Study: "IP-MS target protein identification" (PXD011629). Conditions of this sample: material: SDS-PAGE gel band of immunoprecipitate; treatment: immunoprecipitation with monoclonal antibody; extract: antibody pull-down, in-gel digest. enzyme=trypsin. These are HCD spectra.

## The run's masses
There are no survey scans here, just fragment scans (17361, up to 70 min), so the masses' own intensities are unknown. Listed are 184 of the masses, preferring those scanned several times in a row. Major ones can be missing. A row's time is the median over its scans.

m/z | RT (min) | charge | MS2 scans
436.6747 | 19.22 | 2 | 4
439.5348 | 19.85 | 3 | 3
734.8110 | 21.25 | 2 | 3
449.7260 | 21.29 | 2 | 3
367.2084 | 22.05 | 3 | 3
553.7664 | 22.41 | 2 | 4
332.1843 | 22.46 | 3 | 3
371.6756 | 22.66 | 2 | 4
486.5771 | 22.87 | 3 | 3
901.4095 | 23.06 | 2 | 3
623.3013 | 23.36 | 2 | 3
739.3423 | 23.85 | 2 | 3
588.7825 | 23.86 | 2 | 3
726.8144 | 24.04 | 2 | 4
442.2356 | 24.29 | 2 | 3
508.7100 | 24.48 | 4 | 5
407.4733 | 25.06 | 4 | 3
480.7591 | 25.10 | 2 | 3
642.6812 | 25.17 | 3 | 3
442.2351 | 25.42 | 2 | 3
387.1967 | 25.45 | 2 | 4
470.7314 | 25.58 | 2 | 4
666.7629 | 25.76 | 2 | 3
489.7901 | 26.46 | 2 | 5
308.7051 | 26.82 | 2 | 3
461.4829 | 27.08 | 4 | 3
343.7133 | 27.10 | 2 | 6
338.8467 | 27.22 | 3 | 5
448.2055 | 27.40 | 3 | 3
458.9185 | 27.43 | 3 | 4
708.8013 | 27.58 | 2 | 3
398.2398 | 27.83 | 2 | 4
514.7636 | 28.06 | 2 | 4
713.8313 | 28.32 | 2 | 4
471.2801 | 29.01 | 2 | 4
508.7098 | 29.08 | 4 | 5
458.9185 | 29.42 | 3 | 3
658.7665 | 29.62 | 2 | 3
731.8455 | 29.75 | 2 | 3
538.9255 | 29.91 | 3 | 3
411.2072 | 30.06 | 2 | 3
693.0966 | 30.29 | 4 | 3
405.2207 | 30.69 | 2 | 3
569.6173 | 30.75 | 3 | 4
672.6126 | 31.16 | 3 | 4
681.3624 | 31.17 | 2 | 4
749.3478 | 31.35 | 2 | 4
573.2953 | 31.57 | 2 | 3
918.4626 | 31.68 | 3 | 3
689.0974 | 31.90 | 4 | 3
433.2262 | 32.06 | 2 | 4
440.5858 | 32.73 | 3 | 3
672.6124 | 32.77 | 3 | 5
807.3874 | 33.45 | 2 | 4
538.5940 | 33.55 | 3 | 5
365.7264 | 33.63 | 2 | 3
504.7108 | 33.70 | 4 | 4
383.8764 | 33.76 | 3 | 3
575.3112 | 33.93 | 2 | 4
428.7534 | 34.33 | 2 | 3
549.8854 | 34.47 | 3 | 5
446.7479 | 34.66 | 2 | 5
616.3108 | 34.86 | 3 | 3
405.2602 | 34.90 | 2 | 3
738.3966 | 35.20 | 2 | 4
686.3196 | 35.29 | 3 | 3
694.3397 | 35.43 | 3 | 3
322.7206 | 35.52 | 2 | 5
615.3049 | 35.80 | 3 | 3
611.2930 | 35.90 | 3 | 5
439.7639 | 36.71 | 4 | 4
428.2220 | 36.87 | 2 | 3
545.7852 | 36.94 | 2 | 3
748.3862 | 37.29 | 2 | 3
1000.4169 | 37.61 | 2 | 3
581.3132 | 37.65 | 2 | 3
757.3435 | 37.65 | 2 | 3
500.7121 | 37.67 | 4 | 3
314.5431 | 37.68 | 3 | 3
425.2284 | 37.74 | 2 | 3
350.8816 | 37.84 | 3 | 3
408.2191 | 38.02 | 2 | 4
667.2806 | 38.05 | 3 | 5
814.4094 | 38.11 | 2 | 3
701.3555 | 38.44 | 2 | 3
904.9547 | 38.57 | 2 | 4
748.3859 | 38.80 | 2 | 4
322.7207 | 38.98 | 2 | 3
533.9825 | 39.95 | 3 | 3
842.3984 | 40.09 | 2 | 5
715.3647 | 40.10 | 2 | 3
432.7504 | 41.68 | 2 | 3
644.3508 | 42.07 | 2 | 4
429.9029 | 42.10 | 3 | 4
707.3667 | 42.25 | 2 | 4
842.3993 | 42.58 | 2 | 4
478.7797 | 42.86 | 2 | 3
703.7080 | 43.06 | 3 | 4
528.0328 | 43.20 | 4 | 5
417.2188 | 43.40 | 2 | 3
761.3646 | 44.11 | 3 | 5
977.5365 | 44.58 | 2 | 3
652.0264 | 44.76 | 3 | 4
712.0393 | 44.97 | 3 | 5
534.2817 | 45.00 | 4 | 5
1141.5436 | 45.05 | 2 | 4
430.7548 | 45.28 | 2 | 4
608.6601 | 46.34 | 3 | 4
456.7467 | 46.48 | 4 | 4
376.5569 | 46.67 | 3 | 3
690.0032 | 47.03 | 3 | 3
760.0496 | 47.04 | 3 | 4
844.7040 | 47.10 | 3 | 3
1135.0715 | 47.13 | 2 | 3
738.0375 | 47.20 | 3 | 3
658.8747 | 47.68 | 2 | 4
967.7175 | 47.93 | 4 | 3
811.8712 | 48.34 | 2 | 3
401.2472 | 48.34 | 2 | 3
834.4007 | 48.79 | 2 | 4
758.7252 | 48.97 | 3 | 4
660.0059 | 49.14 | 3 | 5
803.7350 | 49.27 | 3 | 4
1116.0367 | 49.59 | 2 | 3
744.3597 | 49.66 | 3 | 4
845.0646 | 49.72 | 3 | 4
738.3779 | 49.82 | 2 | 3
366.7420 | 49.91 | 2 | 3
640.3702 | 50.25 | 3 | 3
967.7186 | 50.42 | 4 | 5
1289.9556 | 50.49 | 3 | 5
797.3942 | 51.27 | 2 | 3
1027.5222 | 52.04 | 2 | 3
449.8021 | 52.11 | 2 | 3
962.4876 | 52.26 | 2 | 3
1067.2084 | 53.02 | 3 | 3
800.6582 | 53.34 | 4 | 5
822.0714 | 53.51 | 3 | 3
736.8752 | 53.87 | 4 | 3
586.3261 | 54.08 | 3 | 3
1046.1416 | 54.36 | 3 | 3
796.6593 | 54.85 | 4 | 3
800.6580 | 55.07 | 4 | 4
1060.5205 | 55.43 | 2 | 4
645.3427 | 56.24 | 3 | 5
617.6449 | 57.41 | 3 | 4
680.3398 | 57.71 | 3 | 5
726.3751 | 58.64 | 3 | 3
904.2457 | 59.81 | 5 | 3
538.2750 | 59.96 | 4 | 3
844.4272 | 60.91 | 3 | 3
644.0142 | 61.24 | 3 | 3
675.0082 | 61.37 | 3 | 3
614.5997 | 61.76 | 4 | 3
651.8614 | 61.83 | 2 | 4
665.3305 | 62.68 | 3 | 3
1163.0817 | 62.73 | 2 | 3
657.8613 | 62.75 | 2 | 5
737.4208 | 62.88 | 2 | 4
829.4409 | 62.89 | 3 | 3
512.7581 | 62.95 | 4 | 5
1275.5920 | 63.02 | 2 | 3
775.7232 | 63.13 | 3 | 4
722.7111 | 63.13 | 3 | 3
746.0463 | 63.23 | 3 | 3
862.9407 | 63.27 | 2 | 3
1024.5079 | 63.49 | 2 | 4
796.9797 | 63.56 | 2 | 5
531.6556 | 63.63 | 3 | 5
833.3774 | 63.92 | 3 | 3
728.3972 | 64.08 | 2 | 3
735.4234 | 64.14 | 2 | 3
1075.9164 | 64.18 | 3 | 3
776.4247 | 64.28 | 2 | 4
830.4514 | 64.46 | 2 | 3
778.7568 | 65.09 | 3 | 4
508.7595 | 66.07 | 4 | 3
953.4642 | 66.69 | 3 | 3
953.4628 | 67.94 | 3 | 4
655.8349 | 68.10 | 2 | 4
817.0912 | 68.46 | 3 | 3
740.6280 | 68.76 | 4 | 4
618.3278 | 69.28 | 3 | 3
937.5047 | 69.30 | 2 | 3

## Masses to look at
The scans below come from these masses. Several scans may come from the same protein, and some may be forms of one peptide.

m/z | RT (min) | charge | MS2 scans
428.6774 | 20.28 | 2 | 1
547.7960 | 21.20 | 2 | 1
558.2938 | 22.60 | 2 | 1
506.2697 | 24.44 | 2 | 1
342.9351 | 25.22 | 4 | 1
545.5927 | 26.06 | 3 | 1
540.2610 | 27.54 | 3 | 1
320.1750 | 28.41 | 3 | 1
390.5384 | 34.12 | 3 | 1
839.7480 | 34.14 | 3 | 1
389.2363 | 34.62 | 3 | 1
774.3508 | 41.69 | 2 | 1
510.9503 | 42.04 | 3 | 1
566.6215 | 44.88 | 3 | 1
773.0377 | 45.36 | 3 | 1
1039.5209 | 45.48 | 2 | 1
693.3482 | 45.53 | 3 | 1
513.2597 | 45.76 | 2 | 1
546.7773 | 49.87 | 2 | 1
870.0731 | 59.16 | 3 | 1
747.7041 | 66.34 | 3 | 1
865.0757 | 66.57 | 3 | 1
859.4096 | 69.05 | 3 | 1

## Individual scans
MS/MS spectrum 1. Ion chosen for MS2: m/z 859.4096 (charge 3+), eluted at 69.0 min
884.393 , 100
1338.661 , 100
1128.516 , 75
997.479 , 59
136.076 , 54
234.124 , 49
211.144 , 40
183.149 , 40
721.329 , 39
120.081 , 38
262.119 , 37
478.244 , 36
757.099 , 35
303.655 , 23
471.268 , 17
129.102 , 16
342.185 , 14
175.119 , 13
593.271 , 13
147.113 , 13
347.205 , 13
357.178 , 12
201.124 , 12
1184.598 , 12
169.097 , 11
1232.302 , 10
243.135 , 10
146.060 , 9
Labelled peaks: immonium F 120.08; immonium Y 136.08; y1 175.12; int. PI-CO 183.15; int. PI 211.14; a2 234.12; int. IE 243.14; b2 262.12; int. PIM 342.19; y3 347.21; int. NIE 357.18; y4 478.24; y5 593.27; y6 721.33; y7 884.39; y8 997.48; y9 1128.52; y11 1338.66
Candidate peptides:
  NFADTLGYNIEPIMLYQDMTAR, probability 0.90

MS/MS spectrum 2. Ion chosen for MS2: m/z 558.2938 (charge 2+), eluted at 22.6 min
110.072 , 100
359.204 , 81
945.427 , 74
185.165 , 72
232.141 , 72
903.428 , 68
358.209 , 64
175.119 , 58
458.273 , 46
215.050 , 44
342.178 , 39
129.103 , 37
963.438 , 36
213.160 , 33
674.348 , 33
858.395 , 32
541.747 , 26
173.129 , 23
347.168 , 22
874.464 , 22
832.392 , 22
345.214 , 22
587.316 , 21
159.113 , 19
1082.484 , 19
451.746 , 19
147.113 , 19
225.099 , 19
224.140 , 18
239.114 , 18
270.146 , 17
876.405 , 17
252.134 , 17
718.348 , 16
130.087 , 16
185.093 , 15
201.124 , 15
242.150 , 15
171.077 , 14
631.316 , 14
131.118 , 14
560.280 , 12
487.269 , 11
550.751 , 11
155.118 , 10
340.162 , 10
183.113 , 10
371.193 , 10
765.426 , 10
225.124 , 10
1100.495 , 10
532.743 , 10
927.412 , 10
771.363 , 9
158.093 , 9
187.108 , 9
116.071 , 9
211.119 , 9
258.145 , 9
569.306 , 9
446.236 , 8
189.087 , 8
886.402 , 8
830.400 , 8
Labelled peaks: y1-NH3 158.09; y1 175.12; a2 185.17; b2 213.16; y2 232.14; y3 347.17; y4 446.24; y5 560.28; y6 631.32; y7 718.35; y8 832.39; y9-NH3 886.40; y9 903.43
Candidate peptides:
  IVANSANVN[Deamidated]GR, probability 0.99

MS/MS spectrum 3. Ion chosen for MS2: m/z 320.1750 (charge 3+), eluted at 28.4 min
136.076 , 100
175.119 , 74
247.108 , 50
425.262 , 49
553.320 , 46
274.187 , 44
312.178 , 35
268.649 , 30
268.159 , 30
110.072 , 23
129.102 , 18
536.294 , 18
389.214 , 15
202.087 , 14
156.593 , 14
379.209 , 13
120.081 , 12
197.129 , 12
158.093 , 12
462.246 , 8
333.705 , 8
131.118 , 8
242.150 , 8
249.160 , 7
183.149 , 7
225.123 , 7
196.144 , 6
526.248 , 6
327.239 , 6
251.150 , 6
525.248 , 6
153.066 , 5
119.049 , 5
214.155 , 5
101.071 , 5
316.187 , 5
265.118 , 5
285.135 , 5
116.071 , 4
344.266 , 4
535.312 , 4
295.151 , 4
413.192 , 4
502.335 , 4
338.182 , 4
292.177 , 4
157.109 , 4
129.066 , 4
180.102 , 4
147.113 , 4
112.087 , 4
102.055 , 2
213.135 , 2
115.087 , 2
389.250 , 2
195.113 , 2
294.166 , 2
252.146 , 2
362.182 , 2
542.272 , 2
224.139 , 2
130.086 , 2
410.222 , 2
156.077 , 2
Labelled peaks: immonium Q 101.07; a1 102.06; immonium H 110.07; immonium R-NH3 112.09; immonium Y 136.08; y2++ 156.59; y1-H2O 157.11; y1-NH3 158.09; y1 175.12; y3++ 213.14; int. IQ-CO 214.16; int. IQ 242.15; int. LH 251.15; a2 265.12; y4-NH3++ 268.65; y2-H2O 294.17; y2-NH3 295.15; y2 312.18; y5++ 333.71; int. QLH 379.21; y3 425.26; y4-H2O 535.31; y4-NH3 536.29; y4 553.32
Candidate peptides:
  EYIQLHR, probability 0.80
  EYLQLHR, probability 0.20
Leucine and isoleucine cannot be told apart here.

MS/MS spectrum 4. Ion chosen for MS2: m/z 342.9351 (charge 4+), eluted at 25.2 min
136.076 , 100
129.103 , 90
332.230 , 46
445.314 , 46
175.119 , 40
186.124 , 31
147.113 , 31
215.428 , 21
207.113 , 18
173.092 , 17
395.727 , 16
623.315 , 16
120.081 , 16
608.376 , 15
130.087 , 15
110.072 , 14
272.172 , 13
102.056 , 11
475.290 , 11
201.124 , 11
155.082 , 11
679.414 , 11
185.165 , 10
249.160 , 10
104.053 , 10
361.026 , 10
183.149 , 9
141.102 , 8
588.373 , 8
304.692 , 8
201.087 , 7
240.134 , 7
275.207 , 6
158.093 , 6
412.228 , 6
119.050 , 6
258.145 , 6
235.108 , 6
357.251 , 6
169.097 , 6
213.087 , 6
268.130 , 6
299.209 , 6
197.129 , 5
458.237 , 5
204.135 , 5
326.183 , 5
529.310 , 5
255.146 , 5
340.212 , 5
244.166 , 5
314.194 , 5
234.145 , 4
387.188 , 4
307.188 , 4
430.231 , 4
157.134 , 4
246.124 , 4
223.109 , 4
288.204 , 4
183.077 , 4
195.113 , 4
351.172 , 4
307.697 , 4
Labelled peaks: immonium E 102.06; immonium M 104.05; y1-H2O 129.10; y1-NH3 130.09; immonium Y 136.08; y1 147.11; y2 275.21; int. LGK 299.21; y5++ 304.69; y3 332.23; y6++ 340.21; y7-H2O++ 395.73; int. KETA 430.23; y4 445.31; y5 608.38; y6 679.41
Candidate peptides:
  MKETAEAYLGKK, probability 0.99

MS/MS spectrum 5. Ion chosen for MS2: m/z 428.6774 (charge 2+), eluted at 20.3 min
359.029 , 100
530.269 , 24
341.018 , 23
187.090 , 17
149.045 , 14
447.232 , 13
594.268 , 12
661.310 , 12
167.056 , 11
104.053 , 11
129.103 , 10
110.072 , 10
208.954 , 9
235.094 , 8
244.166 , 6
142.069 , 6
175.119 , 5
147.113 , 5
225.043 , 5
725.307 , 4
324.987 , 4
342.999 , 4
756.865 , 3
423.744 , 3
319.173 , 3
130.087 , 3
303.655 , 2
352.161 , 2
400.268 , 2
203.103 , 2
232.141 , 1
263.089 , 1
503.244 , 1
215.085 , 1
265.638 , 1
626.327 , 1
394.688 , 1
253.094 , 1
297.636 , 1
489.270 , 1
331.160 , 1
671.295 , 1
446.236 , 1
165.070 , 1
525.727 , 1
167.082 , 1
Labelled peaks: immonium M 104.05; y1 175.12; y2 232.14; a2 235.09; b2 263.09; y5-CH4SO++ 265.64; y5++ 297.64; y3 319.17; y4 447.23; y5-CH4SO 530.27; y5 594.27; y6-CH4SO 661.31; y6 725.31
Candidate peptides:
  MMM[Oxidation]QSGR, probability 0.99

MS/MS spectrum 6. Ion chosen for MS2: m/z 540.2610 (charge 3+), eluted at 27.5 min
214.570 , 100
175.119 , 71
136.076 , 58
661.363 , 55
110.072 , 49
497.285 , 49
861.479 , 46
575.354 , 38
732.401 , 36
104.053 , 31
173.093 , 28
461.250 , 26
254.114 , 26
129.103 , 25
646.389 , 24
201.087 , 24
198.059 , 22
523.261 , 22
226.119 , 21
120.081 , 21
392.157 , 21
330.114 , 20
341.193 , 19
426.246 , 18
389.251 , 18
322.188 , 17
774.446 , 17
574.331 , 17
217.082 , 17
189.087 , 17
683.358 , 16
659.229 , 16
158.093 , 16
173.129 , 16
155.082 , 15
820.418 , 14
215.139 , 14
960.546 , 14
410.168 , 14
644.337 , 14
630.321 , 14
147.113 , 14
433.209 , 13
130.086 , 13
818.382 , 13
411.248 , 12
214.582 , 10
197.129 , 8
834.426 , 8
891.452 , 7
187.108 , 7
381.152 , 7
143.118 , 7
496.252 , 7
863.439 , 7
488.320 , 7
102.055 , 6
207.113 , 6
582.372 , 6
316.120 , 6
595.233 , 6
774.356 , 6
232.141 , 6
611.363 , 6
Labelled peaks: immonium E 102.06; immonium M 104.05; immonium H 110.07; y1-NH3 158.09; y1 175.12; b5++ 330.11; int. ENH 381.15; y3 389.25; y4 488.32; y5 575.35; b5-CH4SO 595.23; y6 646.39; b5 659.23; y7 774.45; y8 861.48; y9 960.55
Candidate peptides:
  M[Oxidation]MENHVSQASVTIR, probability 0.55
  MM[Oxidation]ENHVSQASVTIR, probability 0.45
Same sequence; the site is what is uncertain.

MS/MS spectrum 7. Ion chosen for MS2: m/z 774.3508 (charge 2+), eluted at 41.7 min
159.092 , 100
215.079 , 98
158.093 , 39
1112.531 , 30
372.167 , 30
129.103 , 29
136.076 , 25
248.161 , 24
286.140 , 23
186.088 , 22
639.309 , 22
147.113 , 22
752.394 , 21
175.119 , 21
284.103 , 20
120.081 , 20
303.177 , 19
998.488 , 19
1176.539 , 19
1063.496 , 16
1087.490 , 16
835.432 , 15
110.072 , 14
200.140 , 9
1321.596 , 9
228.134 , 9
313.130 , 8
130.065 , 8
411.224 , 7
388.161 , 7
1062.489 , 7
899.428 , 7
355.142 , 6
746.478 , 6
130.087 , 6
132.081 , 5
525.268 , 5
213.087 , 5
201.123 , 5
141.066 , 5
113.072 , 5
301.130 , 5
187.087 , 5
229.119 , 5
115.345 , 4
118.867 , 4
Labelled peaks: y1-H2O 129.10; y1-NH3 130.09; immonium Y 136.08; y1 147.11; a2 158.09; immonium W 159.09; b2 186.09; int. LN-CO 200.14; int. LN 228.13; y2 248.16; int. WN 301.13; b3-NH3 355.14; b3 372.17; y3 411.22; y4 525.27; y5 639.31; y6 752.39; y7-CH4SO 835.43; y7 899.43; y8-CH4SO 998.49; y8 1062.49; y9-CH4SO 1112.53; y9 1176.54
Candidate peptides:
  NAWNYM[Oxidation]LNNYTK, probability 0.99

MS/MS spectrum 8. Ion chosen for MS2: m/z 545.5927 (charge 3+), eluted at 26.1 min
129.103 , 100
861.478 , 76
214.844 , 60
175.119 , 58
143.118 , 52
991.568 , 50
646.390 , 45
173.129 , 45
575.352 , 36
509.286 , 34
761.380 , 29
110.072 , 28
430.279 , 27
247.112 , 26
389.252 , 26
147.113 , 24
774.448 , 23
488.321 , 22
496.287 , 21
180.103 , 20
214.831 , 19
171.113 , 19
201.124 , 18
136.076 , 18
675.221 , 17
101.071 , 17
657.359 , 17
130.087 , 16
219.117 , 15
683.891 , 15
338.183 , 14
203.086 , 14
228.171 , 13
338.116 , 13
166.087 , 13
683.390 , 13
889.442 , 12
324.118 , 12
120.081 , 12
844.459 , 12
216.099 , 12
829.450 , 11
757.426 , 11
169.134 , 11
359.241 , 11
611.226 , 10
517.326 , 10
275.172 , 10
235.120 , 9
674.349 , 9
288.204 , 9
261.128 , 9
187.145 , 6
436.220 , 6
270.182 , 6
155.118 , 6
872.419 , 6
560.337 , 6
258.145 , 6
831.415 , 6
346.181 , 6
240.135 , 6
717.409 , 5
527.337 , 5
Labelled peaks: immonium Q 101.07; immonium H 110.07; y1 175.12; int. ASV-H2O 240.14; int. ASV 258.15; y2 288.20; b5++ 338.12; y3 389.25; y4 488.32; y5 575.35; b5-CH4SO 611.23; y6 646.39; b5 675.22; y7-NH3 757.43; y7 774.45; y8-NH3 844.46; y8 861.48
Candidate peptides:
  M[Oxidation]M[Oxidation]ENHVSQASVTIR, probability 0.99

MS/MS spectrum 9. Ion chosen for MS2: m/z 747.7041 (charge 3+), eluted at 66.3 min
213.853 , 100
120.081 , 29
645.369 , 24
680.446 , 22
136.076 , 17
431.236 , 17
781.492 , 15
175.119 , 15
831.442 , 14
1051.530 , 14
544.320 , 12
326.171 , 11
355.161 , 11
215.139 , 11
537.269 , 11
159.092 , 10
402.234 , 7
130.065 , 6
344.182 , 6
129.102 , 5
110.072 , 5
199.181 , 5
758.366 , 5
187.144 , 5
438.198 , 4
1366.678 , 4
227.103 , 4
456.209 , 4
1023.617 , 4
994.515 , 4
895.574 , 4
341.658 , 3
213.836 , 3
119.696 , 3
Labelled peaks: immonium F 120.08; immonium Y 136.08; immonium W 159.09; y1 175.12; a2 215.14; int. PE 227.10; b3-H2O 326.17; b3 344.18; int. PEQ 355.16; y4 431.24; int. PEQT 456.21; y5 544.32; y6 645.37; y7 831.44; y8 994.52; y9 1051.53
Candidate peptides:
  ELTLPEQTFMGYWTIGQAR, probability 0.90

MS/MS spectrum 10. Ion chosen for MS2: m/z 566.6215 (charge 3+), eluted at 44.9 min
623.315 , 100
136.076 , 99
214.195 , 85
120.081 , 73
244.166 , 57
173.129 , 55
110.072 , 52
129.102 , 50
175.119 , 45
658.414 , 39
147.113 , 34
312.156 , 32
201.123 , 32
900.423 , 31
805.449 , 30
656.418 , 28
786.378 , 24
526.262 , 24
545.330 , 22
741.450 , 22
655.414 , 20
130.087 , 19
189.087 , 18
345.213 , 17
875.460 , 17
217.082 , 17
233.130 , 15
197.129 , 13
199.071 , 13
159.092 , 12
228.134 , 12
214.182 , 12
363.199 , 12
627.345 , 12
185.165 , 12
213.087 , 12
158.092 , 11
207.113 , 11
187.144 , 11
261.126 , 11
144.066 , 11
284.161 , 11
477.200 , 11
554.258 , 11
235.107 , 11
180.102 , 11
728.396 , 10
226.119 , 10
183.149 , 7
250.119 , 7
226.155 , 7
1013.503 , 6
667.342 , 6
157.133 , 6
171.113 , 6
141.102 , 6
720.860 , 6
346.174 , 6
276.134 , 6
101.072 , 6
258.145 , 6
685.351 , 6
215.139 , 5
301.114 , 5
Labelled peaks: immonium Q 101.07; immonium Y 136.08; y1-NH3 158.09; a2 173.13; y1 175.12; b2 201.12; a3 244.17; int. DQG 301.11; y3-NH3 346.17; y3 363.20; y4 526.26; b6-H2O 554.26; y5 623.32; b7-H2O 667.34; b7 685.35; y6 786.38; y7 900.42; y8 1013.50
Candidate peptides:
  SLADQGIINYPYSTR, probability 0.99

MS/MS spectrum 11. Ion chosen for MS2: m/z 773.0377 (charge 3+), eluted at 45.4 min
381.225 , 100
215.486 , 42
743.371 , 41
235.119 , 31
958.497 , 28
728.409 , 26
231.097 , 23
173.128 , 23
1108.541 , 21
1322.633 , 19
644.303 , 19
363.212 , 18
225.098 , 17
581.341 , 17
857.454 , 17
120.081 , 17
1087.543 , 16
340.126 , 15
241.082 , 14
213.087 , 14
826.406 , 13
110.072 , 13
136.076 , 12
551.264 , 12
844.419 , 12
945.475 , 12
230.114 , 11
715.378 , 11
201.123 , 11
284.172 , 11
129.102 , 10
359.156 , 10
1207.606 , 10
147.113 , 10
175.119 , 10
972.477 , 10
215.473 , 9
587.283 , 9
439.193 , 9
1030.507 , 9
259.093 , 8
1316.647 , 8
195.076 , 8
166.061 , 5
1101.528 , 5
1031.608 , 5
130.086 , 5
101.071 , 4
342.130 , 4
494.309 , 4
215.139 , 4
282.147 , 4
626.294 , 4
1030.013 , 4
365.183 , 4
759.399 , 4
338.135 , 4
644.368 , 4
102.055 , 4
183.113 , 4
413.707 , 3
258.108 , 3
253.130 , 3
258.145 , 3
Labelled peaks: immonium Q 101.07; a1 102.06; immonium H 110.07; immonium F 120.08; y1-H2O 129.10; y1-NH3 130.09; y1 147.11; int. VT-CO 173.13; int. VT-H2O 183.11; int. VT 201.12; int. TQ 230.11; a2 231.10; int. PH 235.12; b2-H2O 241.08; int. QE 258.11; int. GVT 258.15; b2 259.09; int. PPS 282.15; y2 284.17; b3-H2O 338.14; int. TQE 359.16; y3-H2O 363.21; y3 381.23; y4 494.31; y5 581.34; int. PPSTGF 587.28; y6 728.41; y7 857.45; y8 958.50; y18-H2O++ 972.48; y19++ 1030.01; y19++ isotope 1030.51; y9 1087.54; y11 1316.65
Candidate peptides:
  EEPPSTGFGVTQETEFSIPHK, probability 0.99

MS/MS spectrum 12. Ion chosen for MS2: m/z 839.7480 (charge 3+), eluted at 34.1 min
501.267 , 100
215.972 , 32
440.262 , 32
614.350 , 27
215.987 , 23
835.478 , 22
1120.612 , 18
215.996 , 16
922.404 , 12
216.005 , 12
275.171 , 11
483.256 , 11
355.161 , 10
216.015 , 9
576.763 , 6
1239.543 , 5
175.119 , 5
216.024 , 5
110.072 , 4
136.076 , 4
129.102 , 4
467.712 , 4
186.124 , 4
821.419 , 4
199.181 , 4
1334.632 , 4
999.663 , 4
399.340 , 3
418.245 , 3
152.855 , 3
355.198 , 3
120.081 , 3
Labelled peaks: immonium H 110.07; immonium F 120.08; immonium Y 136.08; y1 175.12; y8++ 418.25; y4 440.26; b9++ 467.71; b11++ 576.76; y8 835.48; y11 1120.61
Candidate peptides:
  ASPGHSPHYFAASSPTSPNALPPAR, probability 0.90

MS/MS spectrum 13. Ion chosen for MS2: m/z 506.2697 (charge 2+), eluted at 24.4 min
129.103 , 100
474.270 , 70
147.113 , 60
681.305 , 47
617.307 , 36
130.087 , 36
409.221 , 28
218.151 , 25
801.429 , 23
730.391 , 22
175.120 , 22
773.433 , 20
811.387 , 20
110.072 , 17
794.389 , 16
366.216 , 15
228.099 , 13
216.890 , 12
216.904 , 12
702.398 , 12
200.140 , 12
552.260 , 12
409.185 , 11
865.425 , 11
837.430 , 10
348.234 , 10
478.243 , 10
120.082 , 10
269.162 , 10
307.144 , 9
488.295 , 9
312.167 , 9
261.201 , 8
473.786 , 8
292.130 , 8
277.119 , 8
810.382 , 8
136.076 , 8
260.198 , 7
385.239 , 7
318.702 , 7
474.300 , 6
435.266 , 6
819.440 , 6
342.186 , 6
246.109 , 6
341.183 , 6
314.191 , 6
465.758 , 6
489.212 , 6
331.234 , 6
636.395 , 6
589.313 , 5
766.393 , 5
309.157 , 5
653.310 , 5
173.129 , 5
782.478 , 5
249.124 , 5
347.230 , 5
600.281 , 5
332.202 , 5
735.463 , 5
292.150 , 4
Labelled peaks: immonium F 120.08; y1-H2O 129.10; y1-NH3 130.09; y1 147.11; y2-H2O 200.14; y2 218.15; y3 331.23; precursor-CH4SO++ 474.27; b4 552.26; b5-CH4SO 617.31; a5 653.31; b5 681.31; b6-CH4SO 730.39; a6 766.39; b6 794.39; b7-CH4SO 801.43; a7 837.43; b7 865.43
Candidate peptides:
  RFTM[Oxidation]ELAK, probability 0.98

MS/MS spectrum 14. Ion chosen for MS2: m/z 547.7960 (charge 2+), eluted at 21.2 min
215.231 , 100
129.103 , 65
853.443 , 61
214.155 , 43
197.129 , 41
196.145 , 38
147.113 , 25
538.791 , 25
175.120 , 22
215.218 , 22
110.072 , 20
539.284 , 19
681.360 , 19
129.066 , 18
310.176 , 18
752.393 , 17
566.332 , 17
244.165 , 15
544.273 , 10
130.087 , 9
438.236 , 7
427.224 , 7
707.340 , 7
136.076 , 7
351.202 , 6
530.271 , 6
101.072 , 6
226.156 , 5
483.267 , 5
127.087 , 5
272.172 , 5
Labelled peaks: a1 101.07; y1-H2O 129.10; y1-NH3 130.09; immonium Y 136.08; y1 147.11; a2 214.16; y2 310.18; y7++ 427.22; y3 438.24; precursor-H2O++ 538.79; precursor-NH3++ 539.28; y4 566.33; y5 681.36; y6 752.39; y7 853.44
Candidate peptides:
  QITADKQYK, probability 0.99

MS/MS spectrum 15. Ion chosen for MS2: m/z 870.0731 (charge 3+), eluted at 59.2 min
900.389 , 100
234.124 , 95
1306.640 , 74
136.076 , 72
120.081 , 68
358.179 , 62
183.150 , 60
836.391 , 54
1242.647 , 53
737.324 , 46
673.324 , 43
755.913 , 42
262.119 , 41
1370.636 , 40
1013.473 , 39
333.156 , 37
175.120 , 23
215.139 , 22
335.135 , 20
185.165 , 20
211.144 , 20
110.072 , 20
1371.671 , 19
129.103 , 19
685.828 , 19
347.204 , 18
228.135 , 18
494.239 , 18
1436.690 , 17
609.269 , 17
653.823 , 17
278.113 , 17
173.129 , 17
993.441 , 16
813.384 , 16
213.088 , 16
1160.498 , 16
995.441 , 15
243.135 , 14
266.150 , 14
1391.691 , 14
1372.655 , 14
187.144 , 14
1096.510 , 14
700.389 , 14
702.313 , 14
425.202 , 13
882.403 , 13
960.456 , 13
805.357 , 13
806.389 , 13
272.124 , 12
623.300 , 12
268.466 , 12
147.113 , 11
Against scan 1, the neutral mass is about 31.99 Da heavier. Recurring here: scan 1's b2, y1 and y3. Shifted by that mass: that scan's y9 to 1160.50, y11 to 1370.64.
Labelled peaks: immonium F 120.08; immonium Y 136.08; y1 175.12; int. PI-CO 183.15; int. TL-CO 187.14; int. PI 211.14; int. TL 215.14; int. NI 228.14; a2 234.12; int. IE 243.14; b2 262.12; int. YN 278.11; b3 333.16; int. GYN 335.14; y3 347.20; int. PIM[Oxidation] 358.18; y4 494.24; y5 609.27; y11-CH4SO++ 653.82; y6-CH4SO 673.32; y11++ 685.83; b7-NH3 702.31; y6 737.32; y7-CH4SO 836.39; b8 882.40; y7 900.39; y8 1013.47; y9-CH4SO 1096.51; y9 1160.50; y11-CH4SO 1306.64; y11 1370.64
Candidate peptides:
  NFADTLGYNIEPIM[Oxidation]LYQDM[Oxidation]TAR, probability 0.99

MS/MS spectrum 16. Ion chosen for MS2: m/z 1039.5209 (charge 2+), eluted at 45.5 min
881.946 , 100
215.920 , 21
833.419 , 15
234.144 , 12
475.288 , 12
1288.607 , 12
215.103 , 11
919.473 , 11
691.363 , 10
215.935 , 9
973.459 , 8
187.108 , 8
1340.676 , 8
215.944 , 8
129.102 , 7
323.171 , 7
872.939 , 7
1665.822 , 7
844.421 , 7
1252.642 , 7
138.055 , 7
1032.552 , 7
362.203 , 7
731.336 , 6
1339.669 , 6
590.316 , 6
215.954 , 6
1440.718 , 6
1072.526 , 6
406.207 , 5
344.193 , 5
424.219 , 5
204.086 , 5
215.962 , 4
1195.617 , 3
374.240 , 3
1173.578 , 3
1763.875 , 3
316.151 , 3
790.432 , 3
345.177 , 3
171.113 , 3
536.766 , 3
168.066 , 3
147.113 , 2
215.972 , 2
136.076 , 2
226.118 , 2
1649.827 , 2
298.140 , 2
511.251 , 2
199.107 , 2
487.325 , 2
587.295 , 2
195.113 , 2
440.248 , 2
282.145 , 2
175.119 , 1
Labelled peaks: y1-H2O 129.10; immonium Y 136.08; y1 147.11; int. TP-CO 171.11; a2 187.11; int. PP 195.11; int. TP 199.11; b2 215.10; int. PQ 226.12; y2 234.14; b3-H2O 298.14; b3 316.15; int. PPQ 323.17; y3-H2O 344.19; y3-NH3 345.18; y3 362.20; int. TPPQ 424.22; y4 475.29; int. PPQTS 511.25; y5 590.32; y6 691.36; y7 790.43; y15++ 833.42; y16-H2O++ 872.94; y16++ 881.95; y8 919.47; y9 1032.55; y10 1195.62; y11 1252.64; b12 1288.61; y12 1339.67; y12 isotope 1340.68; y13 1440.72; y15 1665.82
Candidate peptides:
  DVTPPQTSGYIEVTDLQSK, probability 0.99

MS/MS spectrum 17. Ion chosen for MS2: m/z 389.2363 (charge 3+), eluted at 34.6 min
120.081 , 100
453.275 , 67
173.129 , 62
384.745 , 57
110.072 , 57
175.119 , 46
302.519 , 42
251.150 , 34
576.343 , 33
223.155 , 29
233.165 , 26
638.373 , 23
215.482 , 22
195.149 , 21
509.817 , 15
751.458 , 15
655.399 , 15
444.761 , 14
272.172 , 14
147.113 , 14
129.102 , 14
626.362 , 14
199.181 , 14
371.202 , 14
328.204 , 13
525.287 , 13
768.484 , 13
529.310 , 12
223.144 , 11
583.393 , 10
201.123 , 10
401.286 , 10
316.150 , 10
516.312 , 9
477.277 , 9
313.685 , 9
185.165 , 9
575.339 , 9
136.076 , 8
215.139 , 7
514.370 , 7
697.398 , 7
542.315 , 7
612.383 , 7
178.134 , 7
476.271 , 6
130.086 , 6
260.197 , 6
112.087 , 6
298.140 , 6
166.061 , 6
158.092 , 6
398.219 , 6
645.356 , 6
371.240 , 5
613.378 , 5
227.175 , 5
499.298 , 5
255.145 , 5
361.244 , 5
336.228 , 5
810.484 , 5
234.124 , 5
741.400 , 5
Labelled peaks: immonium H 110.07; immonium R-NH3 112.09; immonium F 120.08; y1-NH3 158.09; y1 175.12; int. LL-CO 199.18; int. LH-CO 223.16; int. LL 227.18; a2 233.17; int. LH 251.15; y2-NH3 255.15; y2 272.17; y7+++ 302.52; y5++ 328.20; y6++ 384.75; b3 398.22; y7-NH3++ 444.76; y7++ 453.28; y8++ 509.82; y4-NH3 525.29; y4 542.32; y5-NH3 638.37; y5 655.40; y6-NH3 751.46; y6 768.48
Candidate peptides:
  FLHLLNRPR, probability 0.99

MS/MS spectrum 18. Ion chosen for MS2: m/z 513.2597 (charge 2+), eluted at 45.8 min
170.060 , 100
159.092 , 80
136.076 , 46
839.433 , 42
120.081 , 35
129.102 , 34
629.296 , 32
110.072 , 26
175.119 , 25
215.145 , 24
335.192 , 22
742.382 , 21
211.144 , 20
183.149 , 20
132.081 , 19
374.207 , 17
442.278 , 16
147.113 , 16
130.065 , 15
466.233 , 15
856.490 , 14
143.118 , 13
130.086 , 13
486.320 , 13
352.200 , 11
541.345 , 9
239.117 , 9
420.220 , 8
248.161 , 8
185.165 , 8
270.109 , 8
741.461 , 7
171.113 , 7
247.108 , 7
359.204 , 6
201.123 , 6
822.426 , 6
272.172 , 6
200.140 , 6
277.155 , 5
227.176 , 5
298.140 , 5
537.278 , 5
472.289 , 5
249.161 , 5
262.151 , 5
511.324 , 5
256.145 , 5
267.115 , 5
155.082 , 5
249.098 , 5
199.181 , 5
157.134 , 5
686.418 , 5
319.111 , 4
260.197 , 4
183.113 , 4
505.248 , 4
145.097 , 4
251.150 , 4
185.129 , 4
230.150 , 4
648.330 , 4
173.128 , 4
Labelled peaks: y1-H2O 129.10; y1-NH3 130.09; immonium Y 136.08; y1 147.11; immonium W 159.09; y2-H2O 230.15; y2 248.16; a2 256.15; y3 335.19; int. PLY 374.21; y7++ 420.22; y4 466.23; int. PLYM 505.25; y5 629.30; y6 742.38; y7 839.43
Candidate peptides:
  WPLYMSTK, probability 0.99

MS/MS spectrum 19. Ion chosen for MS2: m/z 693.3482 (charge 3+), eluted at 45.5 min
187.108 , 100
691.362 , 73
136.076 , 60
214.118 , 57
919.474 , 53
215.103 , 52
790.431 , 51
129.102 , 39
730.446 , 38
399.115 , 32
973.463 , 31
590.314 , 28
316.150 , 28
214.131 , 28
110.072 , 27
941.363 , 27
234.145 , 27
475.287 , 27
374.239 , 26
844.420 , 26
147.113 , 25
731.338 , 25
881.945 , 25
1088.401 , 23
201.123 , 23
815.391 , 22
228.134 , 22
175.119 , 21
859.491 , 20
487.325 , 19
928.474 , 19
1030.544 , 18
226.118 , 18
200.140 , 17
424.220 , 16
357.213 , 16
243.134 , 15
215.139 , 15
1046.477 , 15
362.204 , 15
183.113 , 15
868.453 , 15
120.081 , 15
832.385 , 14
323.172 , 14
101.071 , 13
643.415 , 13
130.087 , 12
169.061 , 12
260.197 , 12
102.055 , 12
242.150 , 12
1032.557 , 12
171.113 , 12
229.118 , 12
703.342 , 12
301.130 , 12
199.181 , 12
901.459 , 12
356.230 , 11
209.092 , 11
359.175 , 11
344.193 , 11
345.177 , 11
The same neutral mass as scan 16, in a different charge state and at about the same time. The peaks in common include that scan's y3, y4, y5, y6, y7, y8, y9 and y16++.
Labelled peaks: immonium Q 101.07; immonium E 102.06; y1-H2O 129.10; y1-NH3 130.09; immonium Y 136.08; y1 147.11; int. VT-H2O 183.11; a2 187.11; int. VT 201.12; b2 215.10; int. IE-CO 215.14; int. PQ 226.12; int. EV 229.12; y2 234.15; int. LQ 242.15; int. IE 243.13; b3 316.15; int. PPQ 323.17; y3-H2O 344.19; y3-NH3 345.18; y3 362.20; int. TPPQ 424.22; y4 475.29; y5 590.31; y6 691.36; y7 790.43; y16++ 881.95; y8-H2O 901.46; y8 919.47; y9 1032.56; b10 1046.48
Candidate peptides:
  DVTPPQTSGYIEVTDLQSK, probability 0.99

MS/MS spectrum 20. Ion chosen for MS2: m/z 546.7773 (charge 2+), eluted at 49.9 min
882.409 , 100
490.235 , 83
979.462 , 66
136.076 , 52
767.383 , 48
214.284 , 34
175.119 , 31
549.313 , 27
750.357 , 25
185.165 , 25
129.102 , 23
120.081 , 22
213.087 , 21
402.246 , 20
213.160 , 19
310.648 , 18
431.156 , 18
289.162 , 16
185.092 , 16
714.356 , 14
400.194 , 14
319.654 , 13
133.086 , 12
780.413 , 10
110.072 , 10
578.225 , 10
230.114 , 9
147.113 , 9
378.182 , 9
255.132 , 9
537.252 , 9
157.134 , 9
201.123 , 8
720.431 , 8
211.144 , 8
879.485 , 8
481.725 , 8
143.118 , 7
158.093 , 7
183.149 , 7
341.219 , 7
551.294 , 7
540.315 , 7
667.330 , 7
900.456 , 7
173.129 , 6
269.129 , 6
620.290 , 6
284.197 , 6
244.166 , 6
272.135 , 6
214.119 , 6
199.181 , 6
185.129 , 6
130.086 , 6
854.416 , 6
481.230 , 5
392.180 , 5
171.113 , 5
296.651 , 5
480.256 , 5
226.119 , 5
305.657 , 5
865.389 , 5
Labelled peaks: none
Candidate peptides: no peptide assigned

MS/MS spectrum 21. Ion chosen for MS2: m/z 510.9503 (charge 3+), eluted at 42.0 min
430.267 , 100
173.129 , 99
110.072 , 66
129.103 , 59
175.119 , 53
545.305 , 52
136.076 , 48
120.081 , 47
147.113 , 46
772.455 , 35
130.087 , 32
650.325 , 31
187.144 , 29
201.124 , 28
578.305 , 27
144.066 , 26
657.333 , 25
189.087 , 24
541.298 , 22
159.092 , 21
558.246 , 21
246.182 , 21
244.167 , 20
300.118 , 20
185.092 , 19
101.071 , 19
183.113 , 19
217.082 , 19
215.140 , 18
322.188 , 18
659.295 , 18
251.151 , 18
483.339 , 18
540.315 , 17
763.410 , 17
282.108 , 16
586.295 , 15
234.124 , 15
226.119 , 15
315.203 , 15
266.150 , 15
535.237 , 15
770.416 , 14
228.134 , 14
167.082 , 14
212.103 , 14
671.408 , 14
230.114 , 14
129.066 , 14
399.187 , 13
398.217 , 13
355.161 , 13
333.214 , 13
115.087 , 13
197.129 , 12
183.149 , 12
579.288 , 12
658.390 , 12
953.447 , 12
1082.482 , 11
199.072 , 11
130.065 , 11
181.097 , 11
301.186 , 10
Labelled peaks: immonium Q 101.07; y1-H2O 129.10; y1-NH3 130.09; y1 147.11; a2 189.09; b2-H2O 199.07; b2 217.08; y2 246.18; b3-H2O 300.12; y3-H2O 315.20; y3 333.21; b4-H2O 399.19; y4 430.27; y5-H2O 540.32; y5-NH3 541.30; y6 671.41; y7 772.46
Candidate peptides:
  DTTVQTLTLQPSVK, probability 0.99

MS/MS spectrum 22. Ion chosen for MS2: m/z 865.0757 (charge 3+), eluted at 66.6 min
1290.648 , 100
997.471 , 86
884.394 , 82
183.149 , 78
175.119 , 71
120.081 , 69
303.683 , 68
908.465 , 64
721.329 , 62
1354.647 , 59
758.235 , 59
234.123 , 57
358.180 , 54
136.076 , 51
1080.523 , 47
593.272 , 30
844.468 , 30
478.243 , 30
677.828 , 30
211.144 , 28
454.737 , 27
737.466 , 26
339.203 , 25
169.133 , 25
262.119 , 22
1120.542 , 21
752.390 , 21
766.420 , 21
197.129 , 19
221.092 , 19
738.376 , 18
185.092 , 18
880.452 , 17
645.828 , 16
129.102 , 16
Labelled peaks: immonium F 120.08; immonium Y 136.08; y1 175.12; int. PI-CO 183.15; int. PI 211.14; int. GY 221.09; a2 234.12; b2 262.12; int. PIM[Oxidation] 358.18; y4 478.24; y5 593.27; y11-CH4SO++ 645.83; y11++ 677.83; y6 721.33; y7 884.39; y8 997.47; y11-CH4SO 1290.65; y11 1354.65
Candidate peptides:
  NFADTLGYNIEPIM[Oxidation]LYQDMTAR isolated at M+1, probability 0.90

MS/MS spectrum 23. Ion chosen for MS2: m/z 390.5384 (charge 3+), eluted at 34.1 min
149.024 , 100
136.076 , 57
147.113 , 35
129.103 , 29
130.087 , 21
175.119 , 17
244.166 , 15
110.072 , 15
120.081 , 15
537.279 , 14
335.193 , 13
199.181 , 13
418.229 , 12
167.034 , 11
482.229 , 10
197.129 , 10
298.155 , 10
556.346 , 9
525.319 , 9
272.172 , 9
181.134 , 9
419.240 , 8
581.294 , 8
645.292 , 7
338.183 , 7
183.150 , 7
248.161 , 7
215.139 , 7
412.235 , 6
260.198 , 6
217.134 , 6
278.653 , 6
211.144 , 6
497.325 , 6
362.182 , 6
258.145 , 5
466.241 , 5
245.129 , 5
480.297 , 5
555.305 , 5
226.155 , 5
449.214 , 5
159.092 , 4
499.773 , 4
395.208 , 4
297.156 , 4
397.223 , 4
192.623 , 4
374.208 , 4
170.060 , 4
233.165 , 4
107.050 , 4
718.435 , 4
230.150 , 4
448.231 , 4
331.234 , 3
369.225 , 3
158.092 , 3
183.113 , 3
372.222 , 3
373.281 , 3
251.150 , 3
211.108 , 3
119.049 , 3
Compared with scan 18, this peptide measures about 144.09 Da heavier. Shared peaks include scan 18's y1, y2 and y3.
Labelled peaks: y1-H2O 129.10; y1-NH3 130.09; immonium Y 136.08; y1 147.11; b2++ 158.09; y3-H2O++ 159.09; y2-H2O 230.15; y2 248.16; b2-NH3 298.16; y3 335.19; int. PLY 374.21; b3-NH3 395.21; int. WPL 397.22; b3 412.24; y4-CH4SO 418.23; y4 482.23; a4 497.33; b4 525.32; y5-CH4SO 581.29; y5 645.29
Candidate peptides:
  KWPLYM[Oxidation]STK, probability 0.99

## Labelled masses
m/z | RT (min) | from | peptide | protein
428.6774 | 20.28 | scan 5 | MMM[Oxidation]QSGR | SLC25A5 (or a close relative)
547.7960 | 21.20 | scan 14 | QITADKQYK | SLC25A5
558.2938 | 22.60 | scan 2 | IVANSANVN[Deamidated]GR | VWA8
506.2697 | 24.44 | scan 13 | RFTM[Oxidation]ELAK | GLUD1 (or a close relative)
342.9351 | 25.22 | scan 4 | MKETAEAYLGKK | HSPA5
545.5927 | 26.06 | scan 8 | M[Oxidation]M[Oxidation]ENHVSQASVTIR | VWA8
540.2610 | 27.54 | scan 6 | M[Oxidation]MENHVSQASVTIR (site uncertain) | VWA8
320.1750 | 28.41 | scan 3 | EYIQLHR (I or L uncertain) | VWA8
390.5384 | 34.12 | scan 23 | KWPLYM[Oxidation]STK | IDH2
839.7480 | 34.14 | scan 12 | ASPGHSPHYFAASSPTSPNALPPAR | NUP210
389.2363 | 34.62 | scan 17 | FLHLLNRPR | VWA8
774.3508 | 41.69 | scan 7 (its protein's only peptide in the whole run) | NAWNYM[Oxidation]LNNYTK | MSMO1 (rests on one peptide)
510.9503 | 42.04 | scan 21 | DTTVQTLTLQPSVK | VWA8
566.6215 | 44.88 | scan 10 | SLADQGIINYPYSTR | VWA8
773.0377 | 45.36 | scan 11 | EEPPSTGFGVTQETEFSIPHK | VWA8
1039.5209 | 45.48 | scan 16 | DVTPPQTSGYIEVTDLQSK | VWA8
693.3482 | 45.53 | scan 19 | DVTPPQTSGYIEVTDLQSK | VWA8
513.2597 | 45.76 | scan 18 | WPLYMSTK | IDH2
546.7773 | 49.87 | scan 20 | unassigned | -
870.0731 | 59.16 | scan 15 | NFADTLGYNIEPIM[Oxidation]LYQDM[Oxidation]TAR | VWA8
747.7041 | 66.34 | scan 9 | ELTLPEQTFMGYWTIGQAR | VWA8
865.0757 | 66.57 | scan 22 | NFADTLGYNIEPIM[Oxidation]LYQDMTAR isolated at M+1 | VWA8
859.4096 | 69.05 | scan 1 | NFADTLGYNIEPIMLYQDMTAR | VWA8

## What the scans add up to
- Scans 1, 2, 3, 6, 8, 9, 10, 11, 15, 16, 17, 19, 21 and 22: 10 peptides of von Willebrand factor A domain-containing protein 8 (VWA8, A3KMH1, Homo sapiens). These scans cover residues 382-395, 459-480, 794-823, 877-887, 964-978, 1039-1057, 1314-1334 and 1443-1461 of its 1905 residues.
- Scans 5 and 14: 2 peptides of ADP/ATP translocase 2 (SLC25A5, P05141, Homo sapiens). These scans cover residues 44-52 and 238-244 of its 298 residues. 1 of the peptides could also come from a close relative.
- Scans 18 and 23: 2 peptides of Isocitrate dehydrogenase [NADP], mitochondrial (IDH2, P48735, Homo sapiens). These scans cover residues 243-251 of its 452 residues.